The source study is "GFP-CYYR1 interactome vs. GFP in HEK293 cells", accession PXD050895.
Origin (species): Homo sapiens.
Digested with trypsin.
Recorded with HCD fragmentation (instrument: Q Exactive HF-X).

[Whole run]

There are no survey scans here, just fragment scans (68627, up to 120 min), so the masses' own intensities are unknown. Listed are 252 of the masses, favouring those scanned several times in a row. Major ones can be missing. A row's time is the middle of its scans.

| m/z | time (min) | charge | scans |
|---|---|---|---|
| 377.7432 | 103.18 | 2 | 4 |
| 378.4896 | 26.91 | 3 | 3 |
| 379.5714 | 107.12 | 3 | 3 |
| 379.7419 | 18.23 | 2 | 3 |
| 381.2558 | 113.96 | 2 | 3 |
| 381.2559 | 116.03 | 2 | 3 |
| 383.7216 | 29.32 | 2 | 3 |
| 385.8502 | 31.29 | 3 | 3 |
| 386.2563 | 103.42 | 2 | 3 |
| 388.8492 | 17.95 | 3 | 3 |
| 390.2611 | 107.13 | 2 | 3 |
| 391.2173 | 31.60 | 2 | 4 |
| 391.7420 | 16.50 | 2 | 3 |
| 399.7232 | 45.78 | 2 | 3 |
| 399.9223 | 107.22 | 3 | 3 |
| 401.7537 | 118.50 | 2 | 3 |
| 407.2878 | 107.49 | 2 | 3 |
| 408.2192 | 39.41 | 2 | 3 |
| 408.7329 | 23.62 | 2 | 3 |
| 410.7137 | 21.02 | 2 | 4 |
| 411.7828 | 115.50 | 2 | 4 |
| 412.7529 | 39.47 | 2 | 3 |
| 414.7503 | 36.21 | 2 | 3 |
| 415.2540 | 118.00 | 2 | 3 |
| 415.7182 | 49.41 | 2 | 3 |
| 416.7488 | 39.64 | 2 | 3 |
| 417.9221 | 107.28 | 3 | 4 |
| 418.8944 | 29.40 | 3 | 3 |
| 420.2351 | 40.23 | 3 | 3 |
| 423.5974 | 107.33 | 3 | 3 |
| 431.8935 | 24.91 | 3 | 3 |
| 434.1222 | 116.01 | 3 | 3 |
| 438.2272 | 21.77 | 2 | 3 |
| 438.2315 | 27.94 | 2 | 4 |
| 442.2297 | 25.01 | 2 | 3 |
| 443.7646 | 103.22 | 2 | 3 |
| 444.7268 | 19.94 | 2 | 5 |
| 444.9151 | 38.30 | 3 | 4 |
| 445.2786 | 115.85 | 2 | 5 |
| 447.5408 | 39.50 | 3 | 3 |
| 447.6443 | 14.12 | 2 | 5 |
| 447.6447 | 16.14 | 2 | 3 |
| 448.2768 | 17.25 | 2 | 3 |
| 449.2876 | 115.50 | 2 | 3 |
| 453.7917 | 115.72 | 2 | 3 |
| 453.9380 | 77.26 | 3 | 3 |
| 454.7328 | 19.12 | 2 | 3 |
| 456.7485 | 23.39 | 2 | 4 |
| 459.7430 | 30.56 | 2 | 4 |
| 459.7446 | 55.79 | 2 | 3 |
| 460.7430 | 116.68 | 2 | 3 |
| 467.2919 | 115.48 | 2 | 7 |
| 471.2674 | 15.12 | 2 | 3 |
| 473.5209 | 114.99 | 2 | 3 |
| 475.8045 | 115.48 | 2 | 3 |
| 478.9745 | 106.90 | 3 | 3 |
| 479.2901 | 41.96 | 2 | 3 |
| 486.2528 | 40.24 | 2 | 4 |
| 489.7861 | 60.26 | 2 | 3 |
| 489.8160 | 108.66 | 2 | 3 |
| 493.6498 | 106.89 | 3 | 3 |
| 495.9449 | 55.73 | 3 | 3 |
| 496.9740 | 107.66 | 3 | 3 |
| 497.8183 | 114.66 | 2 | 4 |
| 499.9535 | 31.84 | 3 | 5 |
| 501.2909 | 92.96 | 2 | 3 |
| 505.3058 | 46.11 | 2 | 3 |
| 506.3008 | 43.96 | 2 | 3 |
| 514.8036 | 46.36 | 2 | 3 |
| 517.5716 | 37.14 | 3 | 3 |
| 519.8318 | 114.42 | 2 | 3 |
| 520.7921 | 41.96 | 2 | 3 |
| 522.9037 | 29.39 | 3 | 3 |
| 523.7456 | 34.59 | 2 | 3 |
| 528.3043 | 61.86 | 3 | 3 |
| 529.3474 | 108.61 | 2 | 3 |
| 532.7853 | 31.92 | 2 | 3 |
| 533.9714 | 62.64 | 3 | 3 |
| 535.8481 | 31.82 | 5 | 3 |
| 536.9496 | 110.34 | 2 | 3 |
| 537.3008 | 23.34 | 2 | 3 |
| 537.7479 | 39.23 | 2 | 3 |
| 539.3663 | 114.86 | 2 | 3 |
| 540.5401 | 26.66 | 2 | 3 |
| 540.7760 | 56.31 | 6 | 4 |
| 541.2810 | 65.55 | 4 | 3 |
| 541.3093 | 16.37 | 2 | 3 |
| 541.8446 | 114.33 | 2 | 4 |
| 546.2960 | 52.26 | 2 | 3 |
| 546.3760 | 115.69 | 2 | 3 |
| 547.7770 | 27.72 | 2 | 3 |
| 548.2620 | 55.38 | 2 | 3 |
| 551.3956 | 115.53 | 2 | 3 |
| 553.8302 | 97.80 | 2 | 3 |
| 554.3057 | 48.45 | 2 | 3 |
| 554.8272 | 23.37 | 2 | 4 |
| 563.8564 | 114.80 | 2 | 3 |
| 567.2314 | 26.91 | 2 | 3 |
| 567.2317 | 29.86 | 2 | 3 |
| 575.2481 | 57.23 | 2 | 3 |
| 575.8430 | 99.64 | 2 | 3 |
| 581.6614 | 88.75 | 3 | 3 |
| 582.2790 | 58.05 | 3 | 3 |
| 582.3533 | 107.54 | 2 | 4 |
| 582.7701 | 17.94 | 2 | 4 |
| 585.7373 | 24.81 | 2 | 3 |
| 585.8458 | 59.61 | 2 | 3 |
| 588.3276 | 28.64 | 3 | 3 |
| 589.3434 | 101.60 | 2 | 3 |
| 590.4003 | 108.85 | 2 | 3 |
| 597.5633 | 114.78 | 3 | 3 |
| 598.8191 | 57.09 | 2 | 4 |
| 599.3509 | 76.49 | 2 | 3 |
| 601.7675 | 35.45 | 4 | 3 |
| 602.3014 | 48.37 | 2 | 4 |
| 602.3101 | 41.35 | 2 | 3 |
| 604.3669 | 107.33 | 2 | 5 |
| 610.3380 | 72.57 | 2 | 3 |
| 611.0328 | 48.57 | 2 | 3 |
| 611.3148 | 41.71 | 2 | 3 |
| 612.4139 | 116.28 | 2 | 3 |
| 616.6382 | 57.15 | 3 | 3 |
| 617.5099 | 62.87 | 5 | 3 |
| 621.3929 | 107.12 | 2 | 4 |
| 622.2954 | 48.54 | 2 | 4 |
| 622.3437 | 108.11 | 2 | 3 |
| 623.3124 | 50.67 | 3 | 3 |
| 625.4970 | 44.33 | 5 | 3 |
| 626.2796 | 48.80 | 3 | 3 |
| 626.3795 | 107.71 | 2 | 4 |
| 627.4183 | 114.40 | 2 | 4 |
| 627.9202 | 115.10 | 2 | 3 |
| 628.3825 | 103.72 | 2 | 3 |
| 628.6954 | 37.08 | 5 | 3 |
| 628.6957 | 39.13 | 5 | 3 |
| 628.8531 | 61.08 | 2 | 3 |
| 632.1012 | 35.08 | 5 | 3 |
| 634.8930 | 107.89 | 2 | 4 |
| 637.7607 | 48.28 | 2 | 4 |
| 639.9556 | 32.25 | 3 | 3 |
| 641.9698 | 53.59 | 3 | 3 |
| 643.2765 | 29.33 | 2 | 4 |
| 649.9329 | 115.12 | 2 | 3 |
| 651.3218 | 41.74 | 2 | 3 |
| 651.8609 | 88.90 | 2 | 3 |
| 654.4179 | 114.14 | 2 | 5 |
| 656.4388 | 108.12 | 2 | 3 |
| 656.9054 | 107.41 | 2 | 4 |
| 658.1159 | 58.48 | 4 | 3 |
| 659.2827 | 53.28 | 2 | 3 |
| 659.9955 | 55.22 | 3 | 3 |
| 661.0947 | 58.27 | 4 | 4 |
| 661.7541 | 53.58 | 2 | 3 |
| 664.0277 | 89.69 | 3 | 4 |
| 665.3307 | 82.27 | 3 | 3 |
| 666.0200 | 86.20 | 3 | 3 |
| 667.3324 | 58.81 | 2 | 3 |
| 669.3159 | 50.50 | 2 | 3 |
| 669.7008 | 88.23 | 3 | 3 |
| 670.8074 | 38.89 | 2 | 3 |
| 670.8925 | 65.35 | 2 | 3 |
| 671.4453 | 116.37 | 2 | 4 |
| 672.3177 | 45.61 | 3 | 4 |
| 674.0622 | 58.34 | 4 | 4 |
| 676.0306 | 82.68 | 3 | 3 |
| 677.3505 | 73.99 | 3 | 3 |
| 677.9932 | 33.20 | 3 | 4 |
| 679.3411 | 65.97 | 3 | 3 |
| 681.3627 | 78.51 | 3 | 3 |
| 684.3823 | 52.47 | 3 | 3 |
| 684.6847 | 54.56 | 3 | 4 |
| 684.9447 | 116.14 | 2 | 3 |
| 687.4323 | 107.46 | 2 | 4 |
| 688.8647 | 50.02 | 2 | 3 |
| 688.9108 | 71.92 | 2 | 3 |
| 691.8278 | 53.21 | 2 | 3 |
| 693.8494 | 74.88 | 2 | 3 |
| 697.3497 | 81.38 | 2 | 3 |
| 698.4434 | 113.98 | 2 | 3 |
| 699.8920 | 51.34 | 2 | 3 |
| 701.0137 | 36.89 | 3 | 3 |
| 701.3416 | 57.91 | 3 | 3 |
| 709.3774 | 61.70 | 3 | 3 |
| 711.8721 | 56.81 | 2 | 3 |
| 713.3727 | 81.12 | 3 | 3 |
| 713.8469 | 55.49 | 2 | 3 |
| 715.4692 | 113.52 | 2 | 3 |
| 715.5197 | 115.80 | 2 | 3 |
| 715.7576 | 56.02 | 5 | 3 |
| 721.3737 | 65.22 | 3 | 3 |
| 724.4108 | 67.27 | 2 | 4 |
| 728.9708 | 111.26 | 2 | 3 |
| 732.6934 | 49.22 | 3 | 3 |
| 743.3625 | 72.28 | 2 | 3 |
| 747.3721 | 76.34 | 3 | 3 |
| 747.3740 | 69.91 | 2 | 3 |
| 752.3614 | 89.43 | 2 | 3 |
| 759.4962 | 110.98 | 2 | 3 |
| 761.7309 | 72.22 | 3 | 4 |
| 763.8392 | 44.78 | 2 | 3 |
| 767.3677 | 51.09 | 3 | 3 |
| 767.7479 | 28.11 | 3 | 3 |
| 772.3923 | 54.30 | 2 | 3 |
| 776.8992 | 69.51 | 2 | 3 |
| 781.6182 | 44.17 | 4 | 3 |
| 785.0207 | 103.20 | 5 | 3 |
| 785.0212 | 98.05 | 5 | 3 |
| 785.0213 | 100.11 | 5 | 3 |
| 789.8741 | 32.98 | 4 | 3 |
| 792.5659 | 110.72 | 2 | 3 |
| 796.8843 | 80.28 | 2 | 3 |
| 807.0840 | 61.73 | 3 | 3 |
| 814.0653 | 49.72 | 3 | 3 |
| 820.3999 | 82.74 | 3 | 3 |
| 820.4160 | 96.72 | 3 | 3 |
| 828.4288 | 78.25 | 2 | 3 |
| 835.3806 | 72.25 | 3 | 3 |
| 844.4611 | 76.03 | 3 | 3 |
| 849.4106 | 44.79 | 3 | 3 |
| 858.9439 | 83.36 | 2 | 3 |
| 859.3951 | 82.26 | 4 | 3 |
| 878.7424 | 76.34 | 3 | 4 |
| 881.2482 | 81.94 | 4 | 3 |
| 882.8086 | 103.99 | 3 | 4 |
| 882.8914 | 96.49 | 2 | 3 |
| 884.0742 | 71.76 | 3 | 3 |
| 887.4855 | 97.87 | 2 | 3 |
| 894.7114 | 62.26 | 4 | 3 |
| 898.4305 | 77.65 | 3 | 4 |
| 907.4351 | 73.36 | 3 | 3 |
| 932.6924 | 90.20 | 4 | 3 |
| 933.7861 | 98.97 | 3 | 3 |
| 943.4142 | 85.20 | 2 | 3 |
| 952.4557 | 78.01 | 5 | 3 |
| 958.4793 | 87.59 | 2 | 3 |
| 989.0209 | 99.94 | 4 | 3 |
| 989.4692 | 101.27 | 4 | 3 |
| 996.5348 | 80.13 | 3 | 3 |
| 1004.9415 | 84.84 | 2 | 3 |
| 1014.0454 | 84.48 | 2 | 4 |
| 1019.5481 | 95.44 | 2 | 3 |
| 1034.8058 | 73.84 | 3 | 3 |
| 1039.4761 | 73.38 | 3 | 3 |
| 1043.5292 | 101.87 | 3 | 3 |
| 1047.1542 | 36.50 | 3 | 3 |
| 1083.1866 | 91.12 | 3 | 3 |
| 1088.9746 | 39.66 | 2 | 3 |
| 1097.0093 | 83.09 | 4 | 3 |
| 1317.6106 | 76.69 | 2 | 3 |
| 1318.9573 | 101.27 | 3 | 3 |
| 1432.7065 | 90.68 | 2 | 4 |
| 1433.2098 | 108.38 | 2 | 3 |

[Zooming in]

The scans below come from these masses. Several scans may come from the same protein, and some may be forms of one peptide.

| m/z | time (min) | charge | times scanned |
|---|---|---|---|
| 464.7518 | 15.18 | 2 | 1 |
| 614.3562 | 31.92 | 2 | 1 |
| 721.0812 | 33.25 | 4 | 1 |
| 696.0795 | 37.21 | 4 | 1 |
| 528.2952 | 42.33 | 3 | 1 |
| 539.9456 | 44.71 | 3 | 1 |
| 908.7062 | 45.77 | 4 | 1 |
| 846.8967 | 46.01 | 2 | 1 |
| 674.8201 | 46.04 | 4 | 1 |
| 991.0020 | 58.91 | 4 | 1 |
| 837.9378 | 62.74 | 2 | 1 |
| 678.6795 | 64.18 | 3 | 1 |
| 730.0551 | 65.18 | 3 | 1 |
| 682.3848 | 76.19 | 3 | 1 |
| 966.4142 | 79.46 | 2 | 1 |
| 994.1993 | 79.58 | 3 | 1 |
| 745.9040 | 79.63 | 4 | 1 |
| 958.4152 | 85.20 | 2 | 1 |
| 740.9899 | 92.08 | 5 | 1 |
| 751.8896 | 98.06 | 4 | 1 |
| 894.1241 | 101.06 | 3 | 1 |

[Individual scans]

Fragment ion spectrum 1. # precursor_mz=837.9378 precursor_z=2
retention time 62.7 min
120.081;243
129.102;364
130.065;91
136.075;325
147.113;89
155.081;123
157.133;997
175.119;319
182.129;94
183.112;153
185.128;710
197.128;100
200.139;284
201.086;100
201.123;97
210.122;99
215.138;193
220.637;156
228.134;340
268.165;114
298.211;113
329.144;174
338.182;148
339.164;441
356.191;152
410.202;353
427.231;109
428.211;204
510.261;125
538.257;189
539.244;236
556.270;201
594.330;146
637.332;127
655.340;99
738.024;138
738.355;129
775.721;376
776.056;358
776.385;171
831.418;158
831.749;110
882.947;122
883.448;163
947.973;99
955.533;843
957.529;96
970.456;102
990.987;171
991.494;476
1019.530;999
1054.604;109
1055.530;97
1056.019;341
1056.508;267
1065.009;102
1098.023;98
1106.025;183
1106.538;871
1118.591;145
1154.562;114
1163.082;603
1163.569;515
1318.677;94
Suggested sequence: QVQAEVPGSPIFVM[+15.9949]R picked at isotope +1 (prob. 85%)
From: Acetyl-CoA carboxylase 1 (ACACA, Q13085)
Assigned peaks:
* 120.08 = immonium F
* 175.12 = y(1)
* 200.14 = a(2)
* 210.12 = b(2)-H2O
* 228.13 = b(2)
* 329.14 = int QAE
* 338.18 = b(3)-H2O
* 339.16 = b(3)-NH3
* 356.19 = b(3)
* 410.20 = b(4)-NH3
* 427.23 = b(4)
* 428.21 = int VQAE
* 510.26 = y(9)++
* 538.26 = b(5)-H2O
* 539.24 = b(5)-NH3
* 556.27 = b(5)
* 637.33 = b(6)-H2O
* 655.34 = b(6)
* 955.53 = y(9)-CH4SO
* 1019.53 = y(9)
* 1054.60 = y(10)-CH4SO
* 1118.59 = y(10)
* 1318.68 = y(12)

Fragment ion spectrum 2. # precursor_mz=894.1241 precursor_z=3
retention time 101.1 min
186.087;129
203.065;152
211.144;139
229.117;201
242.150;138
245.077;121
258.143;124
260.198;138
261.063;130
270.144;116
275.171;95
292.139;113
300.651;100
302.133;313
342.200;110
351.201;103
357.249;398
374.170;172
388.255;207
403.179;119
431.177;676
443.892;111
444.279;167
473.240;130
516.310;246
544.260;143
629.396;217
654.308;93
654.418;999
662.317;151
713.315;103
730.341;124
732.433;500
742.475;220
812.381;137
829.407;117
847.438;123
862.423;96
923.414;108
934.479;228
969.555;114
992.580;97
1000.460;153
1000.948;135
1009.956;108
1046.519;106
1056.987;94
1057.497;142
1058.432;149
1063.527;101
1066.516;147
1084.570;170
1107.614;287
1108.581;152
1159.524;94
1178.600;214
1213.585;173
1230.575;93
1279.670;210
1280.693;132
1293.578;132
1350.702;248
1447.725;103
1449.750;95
Suggested sequence: none found

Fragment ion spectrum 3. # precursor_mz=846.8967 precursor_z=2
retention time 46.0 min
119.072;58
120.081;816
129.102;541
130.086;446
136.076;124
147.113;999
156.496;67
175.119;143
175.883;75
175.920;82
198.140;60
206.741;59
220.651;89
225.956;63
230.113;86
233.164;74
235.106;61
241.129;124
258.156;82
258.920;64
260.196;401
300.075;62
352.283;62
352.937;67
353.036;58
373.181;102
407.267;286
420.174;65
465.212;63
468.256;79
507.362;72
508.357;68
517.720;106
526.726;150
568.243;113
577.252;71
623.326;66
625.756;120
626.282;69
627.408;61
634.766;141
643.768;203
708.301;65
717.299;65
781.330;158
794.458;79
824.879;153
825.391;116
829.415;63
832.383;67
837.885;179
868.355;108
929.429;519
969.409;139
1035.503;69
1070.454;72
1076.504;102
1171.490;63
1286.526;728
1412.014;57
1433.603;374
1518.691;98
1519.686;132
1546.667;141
Suggested sequence: TRDMGGYSTTTDFIK (prob. 99%)
From: Isocitrate dehydrogenase [NAD] subunit beta, mitochondrial (IDH3B, O43837)
Assigned peaks:
* 120.08 = immonium F
* 129.10 = y(1)-H2O
* 130.09 = y(1)-NH3
* 136.08 = immonium Y
* 147.11 = y(1)
* 241.13 = b(2)-NH3
* 258.16 = b(2)
* 260.20 = y(2)
* 373.18 = b(3)
* 407.27 = y(3)
* 526.73 = b(10)-H2O++
* 577.25 = b(11)-H2O++
* 634.77 = b(12)-H2O++
* 643.77 = b(12)++
* 708.30 = b(13)-H2O++
* 717.30 = b(13)++
* 781.33 = b(7)
* 837.89 = parent-H2O++
* 868.36 = b(8)
* 969.41 = b(9)
* 1070.45 = b(10)
* 1171.49 = b(11)
* 1286.53 = b(12)
* 1433.60 = b(13)
* 1518.69 = a(14)
* 1519.69 = a(14) iso1
* 1546.67 = b(14)

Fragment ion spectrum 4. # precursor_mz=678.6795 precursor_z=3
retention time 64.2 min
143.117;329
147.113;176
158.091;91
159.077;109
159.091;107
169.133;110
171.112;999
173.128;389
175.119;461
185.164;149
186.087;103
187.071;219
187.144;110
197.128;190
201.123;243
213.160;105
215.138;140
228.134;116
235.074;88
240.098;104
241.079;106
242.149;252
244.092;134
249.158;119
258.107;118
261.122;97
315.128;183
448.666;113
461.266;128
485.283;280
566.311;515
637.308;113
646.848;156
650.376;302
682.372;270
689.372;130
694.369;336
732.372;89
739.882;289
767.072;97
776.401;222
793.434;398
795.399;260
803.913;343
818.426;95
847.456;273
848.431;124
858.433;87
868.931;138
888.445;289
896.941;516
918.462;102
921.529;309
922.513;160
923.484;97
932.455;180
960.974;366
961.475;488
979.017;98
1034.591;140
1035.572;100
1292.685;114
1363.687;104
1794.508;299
Suggested sequence: LGAGEQDAEEIKVQPFFR (prob. 99%)
From: Serine/threonine-protein kinase N3 (PKN3, Q6P5Z2)
Assigned peaks:
* 143.12 = a(2)
* 158.09 = y(1)-NH3
* 159.08 = int GE-CO
* 171.11 = b(2)
* 175.12 = y(1)
* 186.09 = int GAG
* 187.07 = int GE
* 228.13 = int VQ
* 240.10 = int EQ-H2O
* 242.15 = b(3)
* 244.09 = int QD
* 258.11 = int EQ
* 315.13 = int GEQ
* 461.27 = y(7)++
* 566.31 = y(4)
* 646.85 = y(10)++
* 682.37 = y(11)++
* 694.37 = y(5)
* 739.88 = y(12)++
* 776.40 = y(6)-NH3
* 793.43 = y(6)
* 795.40 = y(13)-NH3++
* 803.91 = y(13)++
* 888.45 = y(15)-NH3++
* 896.94 = y(15)++
* 921.53 = y(7)
* 932.46 = y(16)++
* 960.97 = y(17)++
* 961.48 = y(17)++ iso1
* 1292.69 = y(10)

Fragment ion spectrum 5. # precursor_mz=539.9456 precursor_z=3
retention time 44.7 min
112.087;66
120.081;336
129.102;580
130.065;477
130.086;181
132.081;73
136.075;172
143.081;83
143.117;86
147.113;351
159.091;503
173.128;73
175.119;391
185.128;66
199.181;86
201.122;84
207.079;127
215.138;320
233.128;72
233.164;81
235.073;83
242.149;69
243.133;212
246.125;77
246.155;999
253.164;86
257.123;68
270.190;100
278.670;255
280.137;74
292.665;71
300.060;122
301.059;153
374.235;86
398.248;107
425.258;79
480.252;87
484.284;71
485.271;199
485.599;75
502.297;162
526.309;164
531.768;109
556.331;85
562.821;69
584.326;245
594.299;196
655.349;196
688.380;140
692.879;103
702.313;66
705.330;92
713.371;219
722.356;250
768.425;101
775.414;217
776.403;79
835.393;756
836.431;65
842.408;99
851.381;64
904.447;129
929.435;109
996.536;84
Suggested sequence: IRQWEESWQQVK picked at isotope +1 (prob. 99%)
From: Putative E3 ubiquitin-protein ligase UNKL (UNKL, Q9H9P5)
Assigned peaks:
* 112.09 = immonium R-NH3
* 129.10 = y(1)-H2O
* 130.09 = y(1)-NH3
* 147.11 = y(1)
* 159.09 = immonium W
* 253.16 = b(2)-NH3
* 270.19 = b(2)
* 292.67 = b(4)++
* 374.24 = y(3)
* 398.25 = b(3)
* 484.28 = y(4)-H2O
* 485.27 = y(4)-NH3
* 502.30 = y(4)
* 556.33 = a(4)
* 584.33 = b(4)
* 688.38 = y(5)
* 713.37 = b(5)
* 775.41 = y(6)
* 842.41 = b(6)
* 904.45 = y(7)
* 929.44 = b(7)

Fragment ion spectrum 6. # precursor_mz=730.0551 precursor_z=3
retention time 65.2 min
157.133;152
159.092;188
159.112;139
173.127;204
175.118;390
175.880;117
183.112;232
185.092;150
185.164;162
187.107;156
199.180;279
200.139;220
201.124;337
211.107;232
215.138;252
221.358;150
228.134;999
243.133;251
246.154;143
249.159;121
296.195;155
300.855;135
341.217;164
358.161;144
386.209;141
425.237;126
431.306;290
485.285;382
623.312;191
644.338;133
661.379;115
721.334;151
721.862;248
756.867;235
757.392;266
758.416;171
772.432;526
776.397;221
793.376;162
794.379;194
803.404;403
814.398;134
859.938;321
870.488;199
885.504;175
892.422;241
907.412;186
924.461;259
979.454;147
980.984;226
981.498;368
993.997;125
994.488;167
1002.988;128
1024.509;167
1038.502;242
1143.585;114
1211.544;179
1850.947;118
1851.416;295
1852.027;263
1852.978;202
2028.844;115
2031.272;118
Suggested sequence: LNLELYGELEELPEDKRK (prob. 90%)
From: Coiled-coil domain-containing protein 28A (CCDC28A, Q8IWP9)
Assigned peaks:
* 200.14 = a(2)
* 211.11 = b(2)-NH3
* 228.13 = b(2)
* 341.22 = b(3)
* 431.31 = y(3)
* 721.86 = y(12)++
* 772.43 = y(6)
* 803.40 = y(13)++
* 859.94 = y(14)++
* 885.50 = y(7)
* 924.46 = y(15)++
* 1143.59 = y(9)

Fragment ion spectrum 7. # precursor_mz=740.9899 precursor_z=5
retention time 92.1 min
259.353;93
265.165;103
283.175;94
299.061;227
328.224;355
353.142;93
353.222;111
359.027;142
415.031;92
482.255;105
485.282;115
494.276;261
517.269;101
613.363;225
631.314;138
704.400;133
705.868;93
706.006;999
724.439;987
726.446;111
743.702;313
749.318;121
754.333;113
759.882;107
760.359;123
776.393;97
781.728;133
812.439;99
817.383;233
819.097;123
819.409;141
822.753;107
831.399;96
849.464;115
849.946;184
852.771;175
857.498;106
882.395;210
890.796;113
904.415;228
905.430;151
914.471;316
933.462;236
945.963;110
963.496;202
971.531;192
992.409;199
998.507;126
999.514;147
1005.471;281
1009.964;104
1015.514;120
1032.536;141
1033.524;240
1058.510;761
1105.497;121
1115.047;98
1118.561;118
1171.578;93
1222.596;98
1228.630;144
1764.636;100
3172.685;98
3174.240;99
Suggested sequence: TLLSFAQGDVITLLIPEEKDGWLYGEHDVSKAR (prob. 90%)
From: BAR/IMD domain-containing adapter protein 2-like 1 (BAIAP2L1, Q9UHR4)
Assigned peaks:
* 328.22 = b(3)
* 706.01 = y(18)+++
* 743.70 = y(19)+++
* 812.44 = y(7)
* 819.10 = y(21)+++
* 852.77 = y(22)+++
* 933.46 = b(9)
* 998.51 = y(9)
* 999.51 = y(9) iso1
* 1009.96 = y(17)++
* 1015.51 = b(10)-NH3
* 1032.54 = b(10)
* 1058.51 = y(18)++
* 1115.05 = y(19)++
* 1171.58 = y(20)++

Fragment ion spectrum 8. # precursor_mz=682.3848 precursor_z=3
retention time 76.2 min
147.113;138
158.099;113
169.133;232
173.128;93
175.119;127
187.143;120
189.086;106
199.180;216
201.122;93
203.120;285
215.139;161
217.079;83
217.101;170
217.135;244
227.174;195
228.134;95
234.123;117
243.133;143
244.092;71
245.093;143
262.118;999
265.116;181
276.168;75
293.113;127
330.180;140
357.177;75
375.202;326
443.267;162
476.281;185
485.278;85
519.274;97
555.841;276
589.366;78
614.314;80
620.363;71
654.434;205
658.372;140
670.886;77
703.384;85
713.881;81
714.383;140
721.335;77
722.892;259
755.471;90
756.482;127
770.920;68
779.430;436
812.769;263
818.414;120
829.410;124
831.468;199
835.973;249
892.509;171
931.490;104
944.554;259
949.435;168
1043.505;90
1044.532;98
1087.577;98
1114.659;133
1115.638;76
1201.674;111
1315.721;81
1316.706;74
Suggested sequence: FNLLLENSGILNQISNKK (prob. 99%)
From: Uncharacterized protein C5orf34 (C5orf34, Q96MH7)
Assigned peaks:
* 147.11 = y(1)
* 173.13 = int IS-CO
* 199.18 = int LL-CO
* 201.12 = int IS
* 215.14 = int LE-CO
* 227.17 = int LL
* 228.13 = int NL
* 234.12 = a(2)
* 243.13 = int LE
* 244.09 = int EN
* 245.09 = b(2)-NH3
* 262.12 = b(2)
* 357.18 = int LEN
* 375.20 = b(3)
* 476.28 = y(4)
* 589.37 = y(5)
* 658.37 = y(12)++
* 713.88 = y(13)-H2O++
* 714.38 = y(13)-NH3++
* 722.89 = y(13)++
* 770.92 = y(14)-NH3++
* 779.43 = y(14)++
* 831.47 = y(7)
* 835.97 = y(15)++
* 892.51 = y(16)++
* 931.49 = b(8)
* 944.55 = y(8)
* 1114.66 = y(10)
* 1201.67 = y(11)
* 1315.72 = y(12)

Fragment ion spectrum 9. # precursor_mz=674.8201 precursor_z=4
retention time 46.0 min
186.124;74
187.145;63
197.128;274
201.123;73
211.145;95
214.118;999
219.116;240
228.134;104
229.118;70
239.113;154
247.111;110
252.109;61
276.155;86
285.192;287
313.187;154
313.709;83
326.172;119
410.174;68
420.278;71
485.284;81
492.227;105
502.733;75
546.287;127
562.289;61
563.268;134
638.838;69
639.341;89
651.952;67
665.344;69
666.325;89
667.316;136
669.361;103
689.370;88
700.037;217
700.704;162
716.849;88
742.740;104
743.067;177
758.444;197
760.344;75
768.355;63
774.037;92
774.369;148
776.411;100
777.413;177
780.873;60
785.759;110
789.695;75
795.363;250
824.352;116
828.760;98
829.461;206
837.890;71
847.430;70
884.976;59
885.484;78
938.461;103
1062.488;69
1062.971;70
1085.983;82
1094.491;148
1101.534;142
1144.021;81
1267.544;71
Suggested sequence: AAAVPVEFQEHHLSEVQNM[+15.9949]ASEEK (prob. 90%)
From: Isocitrate dehydrogenase [NAD] subunit beta, mitochondrial (IDH3B, O43837)
Assigned peaks:
* 186.12 = a(3)
* 214.12 = b(3)
* 276.16 = y(2)
* 285.19 = a(4)
* 313.19 = b(4)
* 326.17 = int PVE
* 492.23 = y(4)
* 563.27 = y(5)
* 760.34 = y(7)-CH4SO
* 795.36 = y(20)+++
* 824.35 = y(7)
* 1062.49 = y(18)-CH4SO++
* 1085.98 = y(18)-NH3++
* 1094.49 = y(18)++
* 1144.02 = y(19)++
* 1267.54 = y(11)

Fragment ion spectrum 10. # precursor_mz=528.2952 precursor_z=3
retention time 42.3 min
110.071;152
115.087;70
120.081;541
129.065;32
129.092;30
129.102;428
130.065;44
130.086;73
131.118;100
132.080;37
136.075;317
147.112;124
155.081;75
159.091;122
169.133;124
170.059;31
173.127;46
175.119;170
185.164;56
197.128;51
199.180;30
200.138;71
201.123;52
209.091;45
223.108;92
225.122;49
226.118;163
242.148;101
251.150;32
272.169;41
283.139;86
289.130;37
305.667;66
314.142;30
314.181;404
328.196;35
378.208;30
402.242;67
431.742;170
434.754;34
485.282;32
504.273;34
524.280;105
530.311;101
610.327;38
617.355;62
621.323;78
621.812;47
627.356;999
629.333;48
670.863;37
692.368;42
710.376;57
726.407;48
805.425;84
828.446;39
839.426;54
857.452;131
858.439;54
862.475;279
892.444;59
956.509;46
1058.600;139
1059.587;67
Suggested sequence: AKQPPSTFVPQINR (prob. 99%)
From: Lysine-specific demethylase 3B (KDM3B, Q7LBC6)
Assigned peaks:
* 120.08 = immonium F
* 169.13 = int VP-CO
* 175.12 = y(1)
* 197.13 = int VP
* 200.14 = b(2)
* 226.12 = int QP
* 242.15 = int QI
* 305.67 = y(5)-NH3++
* 314.18 = y(5)++
* 328.20 = b(3)
* 402.24 = y(3)
* 530.31 = y(4)
* 610.33 = y(5)-NH3
* 627.36 = y(5)
* 692.37 = y(12)++
* 710.38 = b(7)
* 839.43 = b(8)-H2O
* 857.45 = b(8)
* 956.51 = b(9)

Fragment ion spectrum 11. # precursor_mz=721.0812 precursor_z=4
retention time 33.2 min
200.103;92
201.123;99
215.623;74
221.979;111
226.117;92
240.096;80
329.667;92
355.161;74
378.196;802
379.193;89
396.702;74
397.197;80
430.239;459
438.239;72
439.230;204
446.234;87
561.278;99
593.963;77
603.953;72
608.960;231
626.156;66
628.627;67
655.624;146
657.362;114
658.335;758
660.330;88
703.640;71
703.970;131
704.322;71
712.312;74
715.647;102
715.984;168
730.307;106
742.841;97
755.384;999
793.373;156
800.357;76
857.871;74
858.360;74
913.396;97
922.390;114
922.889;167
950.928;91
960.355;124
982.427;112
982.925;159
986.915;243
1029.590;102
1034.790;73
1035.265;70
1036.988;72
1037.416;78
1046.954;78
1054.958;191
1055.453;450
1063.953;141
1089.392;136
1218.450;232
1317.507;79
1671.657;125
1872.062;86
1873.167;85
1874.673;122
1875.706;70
Suggested sequence: QQKAPQEVEEDDGRSGAGEDPPMPASR (prob. 90%)
From: Transforming acidic coiled-coil-containing protein 3 (TACC3, Q9Y6A5)
Assigned peaks:
* 215.62 = y(4)++
* 226.12 = int PQ
* 240.10 = b(2)-NH3
* 329.67 = y(6)++
* 355.16 = int PQE
* 378.20 = y(7)++
* 396.70 = b(7)-H2O++
* 397.20 = b(7)-NH3++
* 430.24 = y(4)
* 438.24 = b(4)-H2O
* 439.23 = b(4)-NH3
* 446.23 = b(8)-H2O++
* 561.28 = y(5)
* 658.34 = y(6)
* 712.31 = int PQEVEE
* 742.84 = y(15)++
* 755.38 = y(7)
* 793.37 = b(7)-NH3
* 800.36 = y(16)++
* 857.87 = y(17)++
* 913.40 = y(18)-H2O++
* 922.39 = y(18)++
* 922.89 = y(18)++ iso1
* 982.43 = y(9)-NH3
* 986.92 = y(19)++
* 1054.96 = b(20)-H2O++
* 1055.45 = b(20)-NH3++
* 1063.95 = b(20)++

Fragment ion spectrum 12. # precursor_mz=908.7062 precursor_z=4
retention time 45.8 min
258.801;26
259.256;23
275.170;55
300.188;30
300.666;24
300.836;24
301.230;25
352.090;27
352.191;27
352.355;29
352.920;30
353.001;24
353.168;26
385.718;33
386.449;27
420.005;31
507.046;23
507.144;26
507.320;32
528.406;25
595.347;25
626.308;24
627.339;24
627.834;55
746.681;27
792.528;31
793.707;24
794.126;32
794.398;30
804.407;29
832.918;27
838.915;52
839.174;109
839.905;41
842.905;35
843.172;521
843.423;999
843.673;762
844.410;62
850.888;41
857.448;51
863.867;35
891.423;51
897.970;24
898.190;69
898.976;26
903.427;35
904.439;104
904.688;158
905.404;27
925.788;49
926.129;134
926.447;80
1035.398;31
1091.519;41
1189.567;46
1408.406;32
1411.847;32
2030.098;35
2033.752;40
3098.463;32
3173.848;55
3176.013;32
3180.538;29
Suggested sequence: FDPLLRDSPGRPVPVATETSSMHGANETPSGRPR (prob. 60%)
From: Transforming acidic coiled-coil-containing protein 3 (TACC3, Q9Y6A5), if the peptide is right
Assigned peaks:
* 385.72 = y(7)++
* 627.83 = b(11)++
* 842.91 = y(16)++
* 857.45 = b(7)
* 904.44 = parent-NH3++++
* 904.69 = parent-NH3++++ iso1
* 925.79 = y(27)+++
* 926.13 = y(27)+++ iso1
* 1091.52 = y(21)++
* 1189.57 = y(23)++

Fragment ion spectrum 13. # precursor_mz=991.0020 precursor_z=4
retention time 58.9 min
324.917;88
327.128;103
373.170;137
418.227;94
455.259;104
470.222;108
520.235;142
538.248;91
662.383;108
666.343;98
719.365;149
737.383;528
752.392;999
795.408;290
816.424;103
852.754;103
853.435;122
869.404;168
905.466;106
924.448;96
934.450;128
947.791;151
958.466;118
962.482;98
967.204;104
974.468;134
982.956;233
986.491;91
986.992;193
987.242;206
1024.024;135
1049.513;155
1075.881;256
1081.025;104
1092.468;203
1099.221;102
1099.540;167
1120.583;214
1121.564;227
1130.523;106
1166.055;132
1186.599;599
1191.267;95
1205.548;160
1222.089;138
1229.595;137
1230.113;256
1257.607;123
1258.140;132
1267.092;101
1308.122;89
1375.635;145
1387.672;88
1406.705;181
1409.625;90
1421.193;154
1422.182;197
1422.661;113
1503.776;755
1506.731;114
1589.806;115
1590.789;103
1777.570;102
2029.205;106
Suggested sequence: TTSTFKAPASKPETAAPNDANGTAKPPFLSGENPFATVK (prob. 90%)
From: BAR/IMD domain-containing adapter protein 2-like 1 (BAIAP2L1, Q9UHR4)
Assigned peaks:
* 327.13 = int PND
* 373.17 = b(4)-H2O
* 455.26 = int PPFL
* 470.22 = int PETAA
* 520.24 = b(5)-H2O
* 538.25 = b(5)
* 662.38 = y(6)
* 666.34 = b(6)
* 719.37 = b(7)-H2O
* 737.38 = b(7)
* 752.39 = y(14)++
* 795.41 = b(16)++
* 816.42 = b(8)-H2O
* 905.47 = b(9)
* 947.79 = y(28)+++
* 958.47 = b(19)++
* 962.48 = y(9)
* 974.47 = b(10)-H2O
* 986.49 = parent-H2O++++
* 1049.51 = y(10)
* 1081.03 = y(21)++
* 1099.22 = y(33)+++
* 1120.58 = b(11)
* 1186.60 = y(23)++
* 1222.09 = y(24)++
* 1229.60 = b(25)++
* 1257.61 = y(25)++
* 1406.71 = y(13)
* 1421.19 = y(28)++
* 1503.78 = y(14)
* 1589.81 = b(16)

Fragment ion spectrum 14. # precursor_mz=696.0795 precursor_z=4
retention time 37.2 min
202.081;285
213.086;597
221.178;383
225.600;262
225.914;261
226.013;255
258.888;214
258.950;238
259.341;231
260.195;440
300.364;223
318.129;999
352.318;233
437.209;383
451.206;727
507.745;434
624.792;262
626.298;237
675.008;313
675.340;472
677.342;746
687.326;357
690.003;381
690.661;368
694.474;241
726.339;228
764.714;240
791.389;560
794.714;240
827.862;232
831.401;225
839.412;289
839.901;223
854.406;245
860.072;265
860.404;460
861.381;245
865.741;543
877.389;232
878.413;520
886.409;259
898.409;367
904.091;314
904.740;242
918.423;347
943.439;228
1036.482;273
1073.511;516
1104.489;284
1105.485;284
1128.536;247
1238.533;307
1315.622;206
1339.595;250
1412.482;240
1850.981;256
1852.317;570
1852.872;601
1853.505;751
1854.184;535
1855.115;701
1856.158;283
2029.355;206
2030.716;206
Suggested sequence: ADSTDIRSEEPLKTDSSASNSNSELK (prob. 90%)
From: Lysine-specific demethylase 3B (KDM3B, Q7LBC6)
Assigned peaks:
* 260.20 = y(2)
* 677.34 = y(6)
* 764.71 = y(21)+++
* 791.39 = y(7)
* 839.41 = y(16)++
* 860.40 = y(8)-H2O
* 861.38 = y(8)-NH3
* 865.74 = y(24)+++
* 878.41 = y(8)
* 904.09 = y(25)+++
* 943.44 = b(18)-H2O++
* 1036.48 = y(10)
* 1104.49 = b(10)
* 1105.49 = y(11)-H2O
* 1238.53 = y(12)
* 1339.60 = y(13)

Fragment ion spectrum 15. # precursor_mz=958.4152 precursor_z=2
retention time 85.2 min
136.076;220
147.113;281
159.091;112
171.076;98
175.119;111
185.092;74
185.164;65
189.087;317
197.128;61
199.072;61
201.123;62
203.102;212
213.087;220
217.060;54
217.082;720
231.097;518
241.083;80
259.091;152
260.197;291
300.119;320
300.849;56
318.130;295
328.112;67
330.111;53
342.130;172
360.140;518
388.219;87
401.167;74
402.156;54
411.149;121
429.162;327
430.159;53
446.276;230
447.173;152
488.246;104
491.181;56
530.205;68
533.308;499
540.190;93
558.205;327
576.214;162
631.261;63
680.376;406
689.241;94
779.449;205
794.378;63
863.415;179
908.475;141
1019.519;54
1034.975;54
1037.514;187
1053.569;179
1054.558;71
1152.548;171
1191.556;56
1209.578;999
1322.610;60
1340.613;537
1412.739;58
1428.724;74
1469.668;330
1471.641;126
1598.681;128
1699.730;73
Suggested sequence: SETEEMGDEEVFSWLK (prob. 99%)
From: Lysine-specific demethylase 3B (KDM3B, Q7LBC6)
Assigned peaks:
* 147.11 = y(1)
* 159.09 = immonium W
* 189.09 = a(2)
* 199.07 = b(2)-H2O
* 203.10 = int ET-CO
* 213.09 = int ET-H2O
* 217.08 = b(2)
* 231.10 = int ET
* 241.08 = int EE-H2O
* 259.09 = int EE
* 260.20 = y(2)
* 300.12 = b(3)-H2O
* 318.13 = b(3)
* 342.13 = int ETE-H2O
* 360.14 = int ETE
* 429.16 = b(4)-H2O
* 446.28 = y(3)
* 447.17 = b(4)
* 491.18 = int TEEM
* 533.31 = y(4)
* 558.21 = b(5)-H2O
* 576.21 = b(5)
* 680.38 = y(5)
* 689.24 = b(6)-H2O
* 779.45 = y(6)
* 908.48 = y(7)
* 1019.52 = y(8)-H2O
* 1037.51 = y(8)
* 1152.55 = y(9)
* 1191.56 = y(10)-H2O
* 1209.58 = y(10)
* 1322.61 = y(11)-H2O
* 1340.61 = y(11)
* 1469.67 = y(12)
* 1598.68 = y(13)
* 1699.73 = y(14)

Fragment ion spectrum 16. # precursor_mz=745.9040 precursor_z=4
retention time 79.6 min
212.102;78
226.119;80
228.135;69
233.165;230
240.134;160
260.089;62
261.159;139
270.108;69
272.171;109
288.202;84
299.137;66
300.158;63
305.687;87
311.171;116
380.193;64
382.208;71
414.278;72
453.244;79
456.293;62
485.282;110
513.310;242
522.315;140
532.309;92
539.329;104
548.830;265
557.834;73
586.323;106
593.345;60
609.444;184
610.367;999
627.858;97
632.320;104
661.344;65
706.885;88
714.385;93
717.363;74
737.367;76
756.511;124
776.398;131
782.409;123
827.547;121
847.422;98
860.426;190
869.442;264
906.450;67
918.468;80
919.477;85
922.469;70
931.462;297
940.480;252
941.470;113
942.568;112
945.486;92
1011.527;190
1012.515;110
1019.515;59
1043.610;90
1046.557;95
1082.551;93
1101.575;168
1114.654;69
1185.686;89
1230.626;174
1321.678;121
Suggested sequence: RLLLLFADTAASASASAPAAAAASGDPGPALR (prob. 99%)
From: Lysine-specific demethylase 3B (KDM3B, Q7LBC6)
Assigned peaks:
* 226.12 = int GPA
* 233.17 = int LF-CO
* 240.13 = int APA
* 260.09 = int SGD
* 261.16 = int LF
* 270.11 = int GDP
* 288.20 = y(2)
* 305.69 = y(6)++
* 311.17 = int APAA
* 382.21 = int PAAAA
* 414.28 = b(7)++
* 453.24 = int PAAAAA
* 456.29 = y(4)
* 513.31 = y(5)
* 522.32 = b(9)++
* 548.83 = b(10)-H2O++
* 557.83 = b(10)++
* 593.35 = b(11)++
* 609.44 = b(5)
* 610.37 = y(6)
* 627.86 = b(12)-H2O++
* 661.34 = y(15)++
* 706.89 = b(14)-H2O++
* 756.51 = b(6)
* 782.41 = y(8)
* 827.55 = b(7)
* 869.44 = y(9)
* 922.47 = y(10)-H2O
* 940.48 = y(10)
* 942.57 = b(8)
* 1011.53 = y(11)
* 1043.61 = b(9)
* 1082.55 = y(12)
* 1114.65 = b(10)
* 1185.69 = b(11)
* 1321.68 = y(15)

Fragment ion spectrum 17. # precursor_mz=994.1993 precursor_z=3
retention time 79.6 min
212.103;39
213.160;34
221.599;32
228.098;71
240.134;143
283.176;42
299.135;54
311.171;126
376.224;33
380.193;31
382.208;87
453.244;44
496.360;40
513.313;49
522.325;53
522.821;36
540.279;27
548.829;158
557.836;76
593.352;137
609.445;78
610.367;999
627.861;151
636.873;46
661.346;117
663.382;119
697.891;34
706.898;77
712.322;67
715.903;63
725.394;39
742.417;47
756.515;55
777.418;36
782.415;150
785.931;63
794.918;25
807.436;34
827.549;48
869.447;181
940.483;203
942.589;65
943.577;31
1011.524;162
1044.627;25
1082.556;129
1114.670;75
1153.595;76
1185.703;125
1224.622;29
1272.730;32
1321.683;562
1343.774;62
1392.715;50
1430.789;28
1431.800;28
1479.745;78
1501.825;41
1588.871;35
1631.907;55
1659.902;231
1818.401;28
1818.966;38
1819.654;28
The same neutral mass as scan 16, in a different charge state and at about the same time. The peaks in common include that scan's y(6), y(8), y(9), y(10), y(11), y(12), y(15) and y(15)++.
Suggested sequence: RLLLLFADTAASASASAPAAAAASGDPGPALR (prob. 99%)
From: Lysine-specific demethylase 3B (KDM3B, Q7LBC6)
Assigned peaks:
* 240.13 = int APA
* 311.17 = int APAA
* 382.21 = int PAAAA
* 453.24 = int PAAAAA
* 496.36 = b(4)
* 513.31 = y(5)
* 548.83 = b(10)-H2O++
* 557.84 = b(10)++
* 593.35 = b(11)++
* 609.45 = b(5)
* 610.37 = y(6)
* 627.86 = b(12)-H2O++
* 636.87 = b(12)++
* 661.35 = y(15)++
* 663.38 = b(13)-H2O++
* 706.90 = b(14)-H2O++
* 715.90 = b(14)++
* 725.39 = y(7)
* 742.42 = b(15)-H2O++
* 756.52 = b(6)
* 782.42 = y(8)
* 785.93 = b(16)-H2O++
* 827.55 = b(7)
* 869.45 = y(9)
* 940.48 = y(10)
* 1011.52 = y(11)
* 1082.56 = y(12)
* 1114.67 = b(10)
* 1153.60 = y(13)
* 1185.70 = b(11)
* 1224.62 = y(14)
* 1272.73 = b(12)
* 1321.68 = y(15)
* 1343.77 = b(13)
* 1392.72 = y(16)
* 1430.79 = b(14)
* 1431.80 = b(14) iso1
* 1479.75 = y(17)
* 1501.83 = b(15)
* 1588.87 = b(16)
* 1631.91 = a(17)
* 1659.90 = b(17)

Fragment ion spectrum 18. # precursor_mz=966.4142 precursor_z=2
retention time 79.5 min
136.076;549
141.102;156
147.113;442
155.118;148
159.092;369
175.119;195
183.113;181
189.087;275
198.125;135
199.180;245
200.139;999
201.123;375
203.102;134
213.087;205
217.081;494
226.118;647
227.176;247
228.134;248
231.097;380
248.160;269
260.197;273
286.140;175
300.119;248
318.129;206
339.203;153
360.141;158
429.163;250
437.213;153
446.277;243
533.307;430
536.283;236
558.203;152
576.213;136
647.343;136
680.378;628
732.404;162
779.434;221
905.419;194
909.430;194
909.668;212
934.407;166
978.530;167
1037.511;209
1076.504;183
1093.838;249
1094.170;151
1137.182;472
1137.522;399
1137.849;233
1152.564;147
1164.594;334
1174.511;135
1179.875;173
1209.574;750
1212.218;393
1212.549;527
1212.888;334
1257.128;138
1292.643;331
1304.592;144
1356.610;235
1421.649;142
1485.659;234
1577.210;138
Compared with scan 15, the neutral mass is about 16.00 Da heavier. Shared peaks include scan 15's y(1), y(2), y(3), y(4), y(5), y(6), y(9) and y(10). Shifted by that mass: scan 15's y(11) to 1356.61, y(12) to 1485.66.
Suggested sequence: SETEEM[+15.9949]GDEEVFSWLK (prob. 99%)
From: Lysine-specific demethylase 3B (KDM3B, Q7LBC6)
Assigned peaks:
* 147.11 = y(1)
* 159.09 = immonium W
* 189.09 = a(2)
* 217.08 = b(2)
* 260.20 = y(2)
* 300.12 = b(3)-H2O
* 318.13 = b(3)
* 360.14 = int ETE
* 429.16 = b(4)-H2O
* 446.28 = y(3)
* 533.31 = y(4)
* 558.20 = b(5)-H2O
* 576.21 = b(5)
* 680.38 = y(5)
* 779.43 = y(6)
* 934.41 = parent-CH4SO++
* 1152.56 = y(9)
* 1209.57 = y(10)
* 1356.61 = y(11)
* 1421.65 = y(12)-CH4SO
* 1485.66 = y(12)

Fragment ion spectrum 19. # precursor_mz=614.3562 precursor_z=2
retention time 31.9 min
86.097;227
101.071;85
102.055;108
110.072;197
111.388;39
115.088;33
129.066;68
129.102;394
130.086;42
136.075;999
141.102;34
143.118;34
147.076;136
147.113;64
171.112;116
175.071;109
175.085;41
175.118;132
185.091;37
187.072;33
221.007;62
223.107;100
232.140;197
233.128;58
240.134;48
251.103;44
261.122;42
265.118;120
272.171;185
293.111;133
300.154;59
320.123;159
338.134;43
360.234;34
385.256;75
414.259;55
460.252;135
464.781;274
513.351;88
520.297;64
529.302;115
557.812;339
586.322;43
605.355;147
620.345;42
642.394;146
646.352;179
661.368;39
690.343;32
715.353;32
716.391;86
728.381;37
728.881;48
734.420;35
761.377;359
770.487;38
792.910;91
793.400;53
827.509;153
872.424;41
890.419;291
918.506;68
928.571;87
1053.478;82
Suggested sequence: SAELLNSKLPR (prob. 55%)
From: BAR/IMD domain-containing adapter protein 2-like 1 (BAIAP2L1, Q9UHR4), if the peptide is right
Assigned peaks:
* 86.10 = immonium L/I
* 102.06 = immonium E
* 175.12 = y(1)
* 272.17 = y(2)
* 385.26 = y(3)
* 414.26 = y(7)++
* 513.35 = y(4)
* 605.36 = parent-H2O++
* 715.35 = b(7)
* 827.51 = y(7)

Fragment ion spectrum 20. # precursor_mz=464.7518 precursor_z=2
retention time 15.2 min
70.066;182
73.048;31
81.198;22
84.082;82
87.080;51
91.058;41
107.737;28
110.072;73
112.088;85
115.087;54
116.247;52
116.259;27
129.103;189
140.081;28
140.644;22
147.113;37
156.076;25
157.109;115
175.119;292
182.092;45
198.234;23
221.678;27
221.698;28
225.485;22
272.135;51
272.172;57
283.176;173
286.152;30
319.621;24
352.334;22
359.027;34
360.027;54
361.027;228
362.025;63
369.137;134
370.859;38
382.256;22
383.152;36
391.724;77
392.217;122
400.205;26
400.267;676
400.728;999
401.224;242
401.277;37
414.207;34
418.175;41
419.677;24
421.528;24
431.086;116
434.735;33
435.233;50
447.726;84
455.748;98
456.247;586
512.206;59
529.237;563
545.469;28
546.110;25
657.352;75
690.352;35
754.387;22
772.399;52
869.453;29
Suggested sequence: RDAADKPR (prob. 99%)
From: Chromobox protein homolog 3 (CBX3, Q13185)
Assigned peaks:
* 70.07 = immonium P
* 84.08 = immonium K-NH3
* 112.09 = immonium R-NH3
* 157.11 = y(1)-H2O
* 175.12 = y(1)
* 272.14 = b(2)
* 272.17 = y(2)
* 382.26 = y(3)-H2O
* 400.27 = y(3)
* 414.21 = b(4)
* 455.75 = parent-H2O++
* 512.21 = b(5)-NH3
* 529.24 = b(5)
* 754.39 = b(7)
* 772.40 = y(7)

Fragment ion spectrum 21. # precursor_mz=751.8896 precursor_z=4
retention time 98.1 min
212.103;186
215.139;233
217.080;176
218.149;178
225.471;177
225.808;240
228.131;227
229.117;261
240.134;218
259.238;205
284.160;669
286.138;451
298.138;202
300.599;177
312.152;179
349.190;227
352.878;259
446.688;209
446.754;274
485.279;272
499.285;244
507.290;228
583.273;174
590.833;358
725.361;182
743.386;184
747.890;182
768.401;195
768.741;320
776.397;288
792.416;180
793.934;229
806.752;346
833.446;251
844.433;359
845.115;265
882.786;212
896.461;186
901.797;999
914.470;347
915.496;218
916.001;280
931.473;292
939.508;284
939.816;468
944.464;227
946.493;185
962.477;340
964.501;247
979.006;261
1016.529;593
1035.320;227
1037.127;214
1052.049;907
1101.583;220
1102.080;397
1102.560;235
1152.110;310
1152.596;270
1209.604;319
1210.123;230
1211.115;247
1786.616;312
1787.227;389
Suggested sequence: STLGDLDTVAGLEKELSNAKEELELMAK (prob. 99%)
From: Isoform 13 of Myomegalin (PDE4DIP, Q5VU43-13) (or a close relative)
Assigned peaks:
* 218.15 = y(2)
* 284.16 = b(3)-H2O
* 286.14 = int LGD
* 349.19 = y(3)
* 768.40 = y(21)+++
* 768.74 = y(21)+++ iso1
* 806.75 = y(22)+++
* 833.45 = y(7)
* 844.43 = y(23)+++
* 882.79 = y(24)+++
* 901.80 = y(25)+++
* 931.47 = y(16)++
* 939.51 = y(26)+++
* 944.46 = y(8)-H2O
* 962.48 = y(8)
* 979.01 = y(17)-H2O++
* 1016.53 = y(18)++
* 1052.05 = y(19)++
* 1101.58 = y(20)++
* 1102.08 = y(20)++ iso1
* 1152.11 = y(21)++
* 1209.60 = y(22)++

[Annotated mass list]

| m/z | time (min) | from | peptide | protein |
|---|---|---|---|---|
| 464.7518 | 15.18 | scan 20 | RDAADKPR | CBX3 |
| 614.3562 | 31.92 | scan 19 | SAELLNSKLPR (uncertain) | BAIAP2L1, if the peptide is right |
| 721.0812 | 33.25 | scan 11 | QQKAPQEVEEDDGRSGAGEDPPMPASR | TACC3 |
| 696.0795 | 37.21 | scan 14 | ADSTDIRSEEPLKTDSSASNSNSELK | KDM3B |
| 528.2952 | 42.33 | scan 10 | AKQPPSTFVPQINR | KDM3B |
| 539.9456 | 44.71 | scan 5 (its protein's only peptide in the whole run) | IRQWEESWQQVK picked at isotope +1 | UNKL (rests on one peptide) |
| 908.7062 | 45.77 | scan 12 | FDPLLRDSPGRPVPVATETSSMHGANETPSGRPR (uncertain) | TACC3, if the peptide is right |
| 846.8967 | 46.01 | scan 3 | TRDMGGYSTTTDFIK | IDH3B |
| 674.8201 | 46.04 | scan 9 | AAAVPVEFQEHHLSEVQNM[+15.9949]ASEEK | IDH3B |
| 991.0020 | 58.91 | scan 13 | TTSTFKAPASKPETAAPNDANGTAKPPFLSGENPFATVK | BAIAP2L1 |
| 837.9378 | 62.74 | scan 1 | QVQAEVPGSPIFVM[+15.9949]R picked at isotope +1 | ACACA |
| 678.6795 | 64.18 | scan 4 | LGAGEQDAEEIKVQPFFR | PKN3 |
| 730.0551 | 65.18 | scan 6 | LNLELYGELEELPEDKRK | CCDC28A |
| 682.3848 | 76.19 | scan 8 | FNLLLENSGILNQISNKK | C5orf34 |
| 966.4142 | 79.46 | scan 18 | SETEEM[+15.9949]GDEEVFSWLK | KDM3B |
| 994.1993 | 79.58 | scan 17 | RLLLLFADTAASASASAPAAAAASGDPGPALR | KDM3B |
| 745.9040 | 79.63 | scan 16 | RLLLLFADTAASASASAPAAAAASGDPGPALR | KDM3B |
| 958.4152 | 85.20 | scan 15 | SETEEMGDEEVFSWLK | KDM3B |
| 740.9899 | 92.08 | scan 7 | TLLSFAQGDVITLLIPEEKDGWLYGEHDVSKAR | BAIAP2L1 |
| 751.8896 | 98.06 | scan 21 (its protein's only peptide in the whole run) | STLGDLDTVAGLEKELSNAKEELELMAK | PDE4DIP (or a close relative) (rests on one peptide) |
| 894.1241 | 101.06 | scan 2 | unknown | - |

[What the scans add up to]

- Scans 3 and 9: 2 peptides of Isocitrate dehydrogenase [NAD] subunit beta, mitochondrial (IDH3B, O43837). These scans cover residues 73-96 and 360-374 of its 385 residues.
- Scans 7 and 13: 2 peptides of BAR/IMD domain-containing adapter protein 2-like 1 (BAIAP2L1, Q9UHR4). These scans cover residues 357-389 and 458-496 of its 511 residues. Scan 19 may belong here too.
- Scans 10, 14, 15, 16, 17 and 18: 4 peptides of Lysine-specific demethylase 3B (KDM3B, Q7LBC6). These scans cover residues 12-43, 339-352, 1066-1081 and 1181-1206 of its 1761 residues.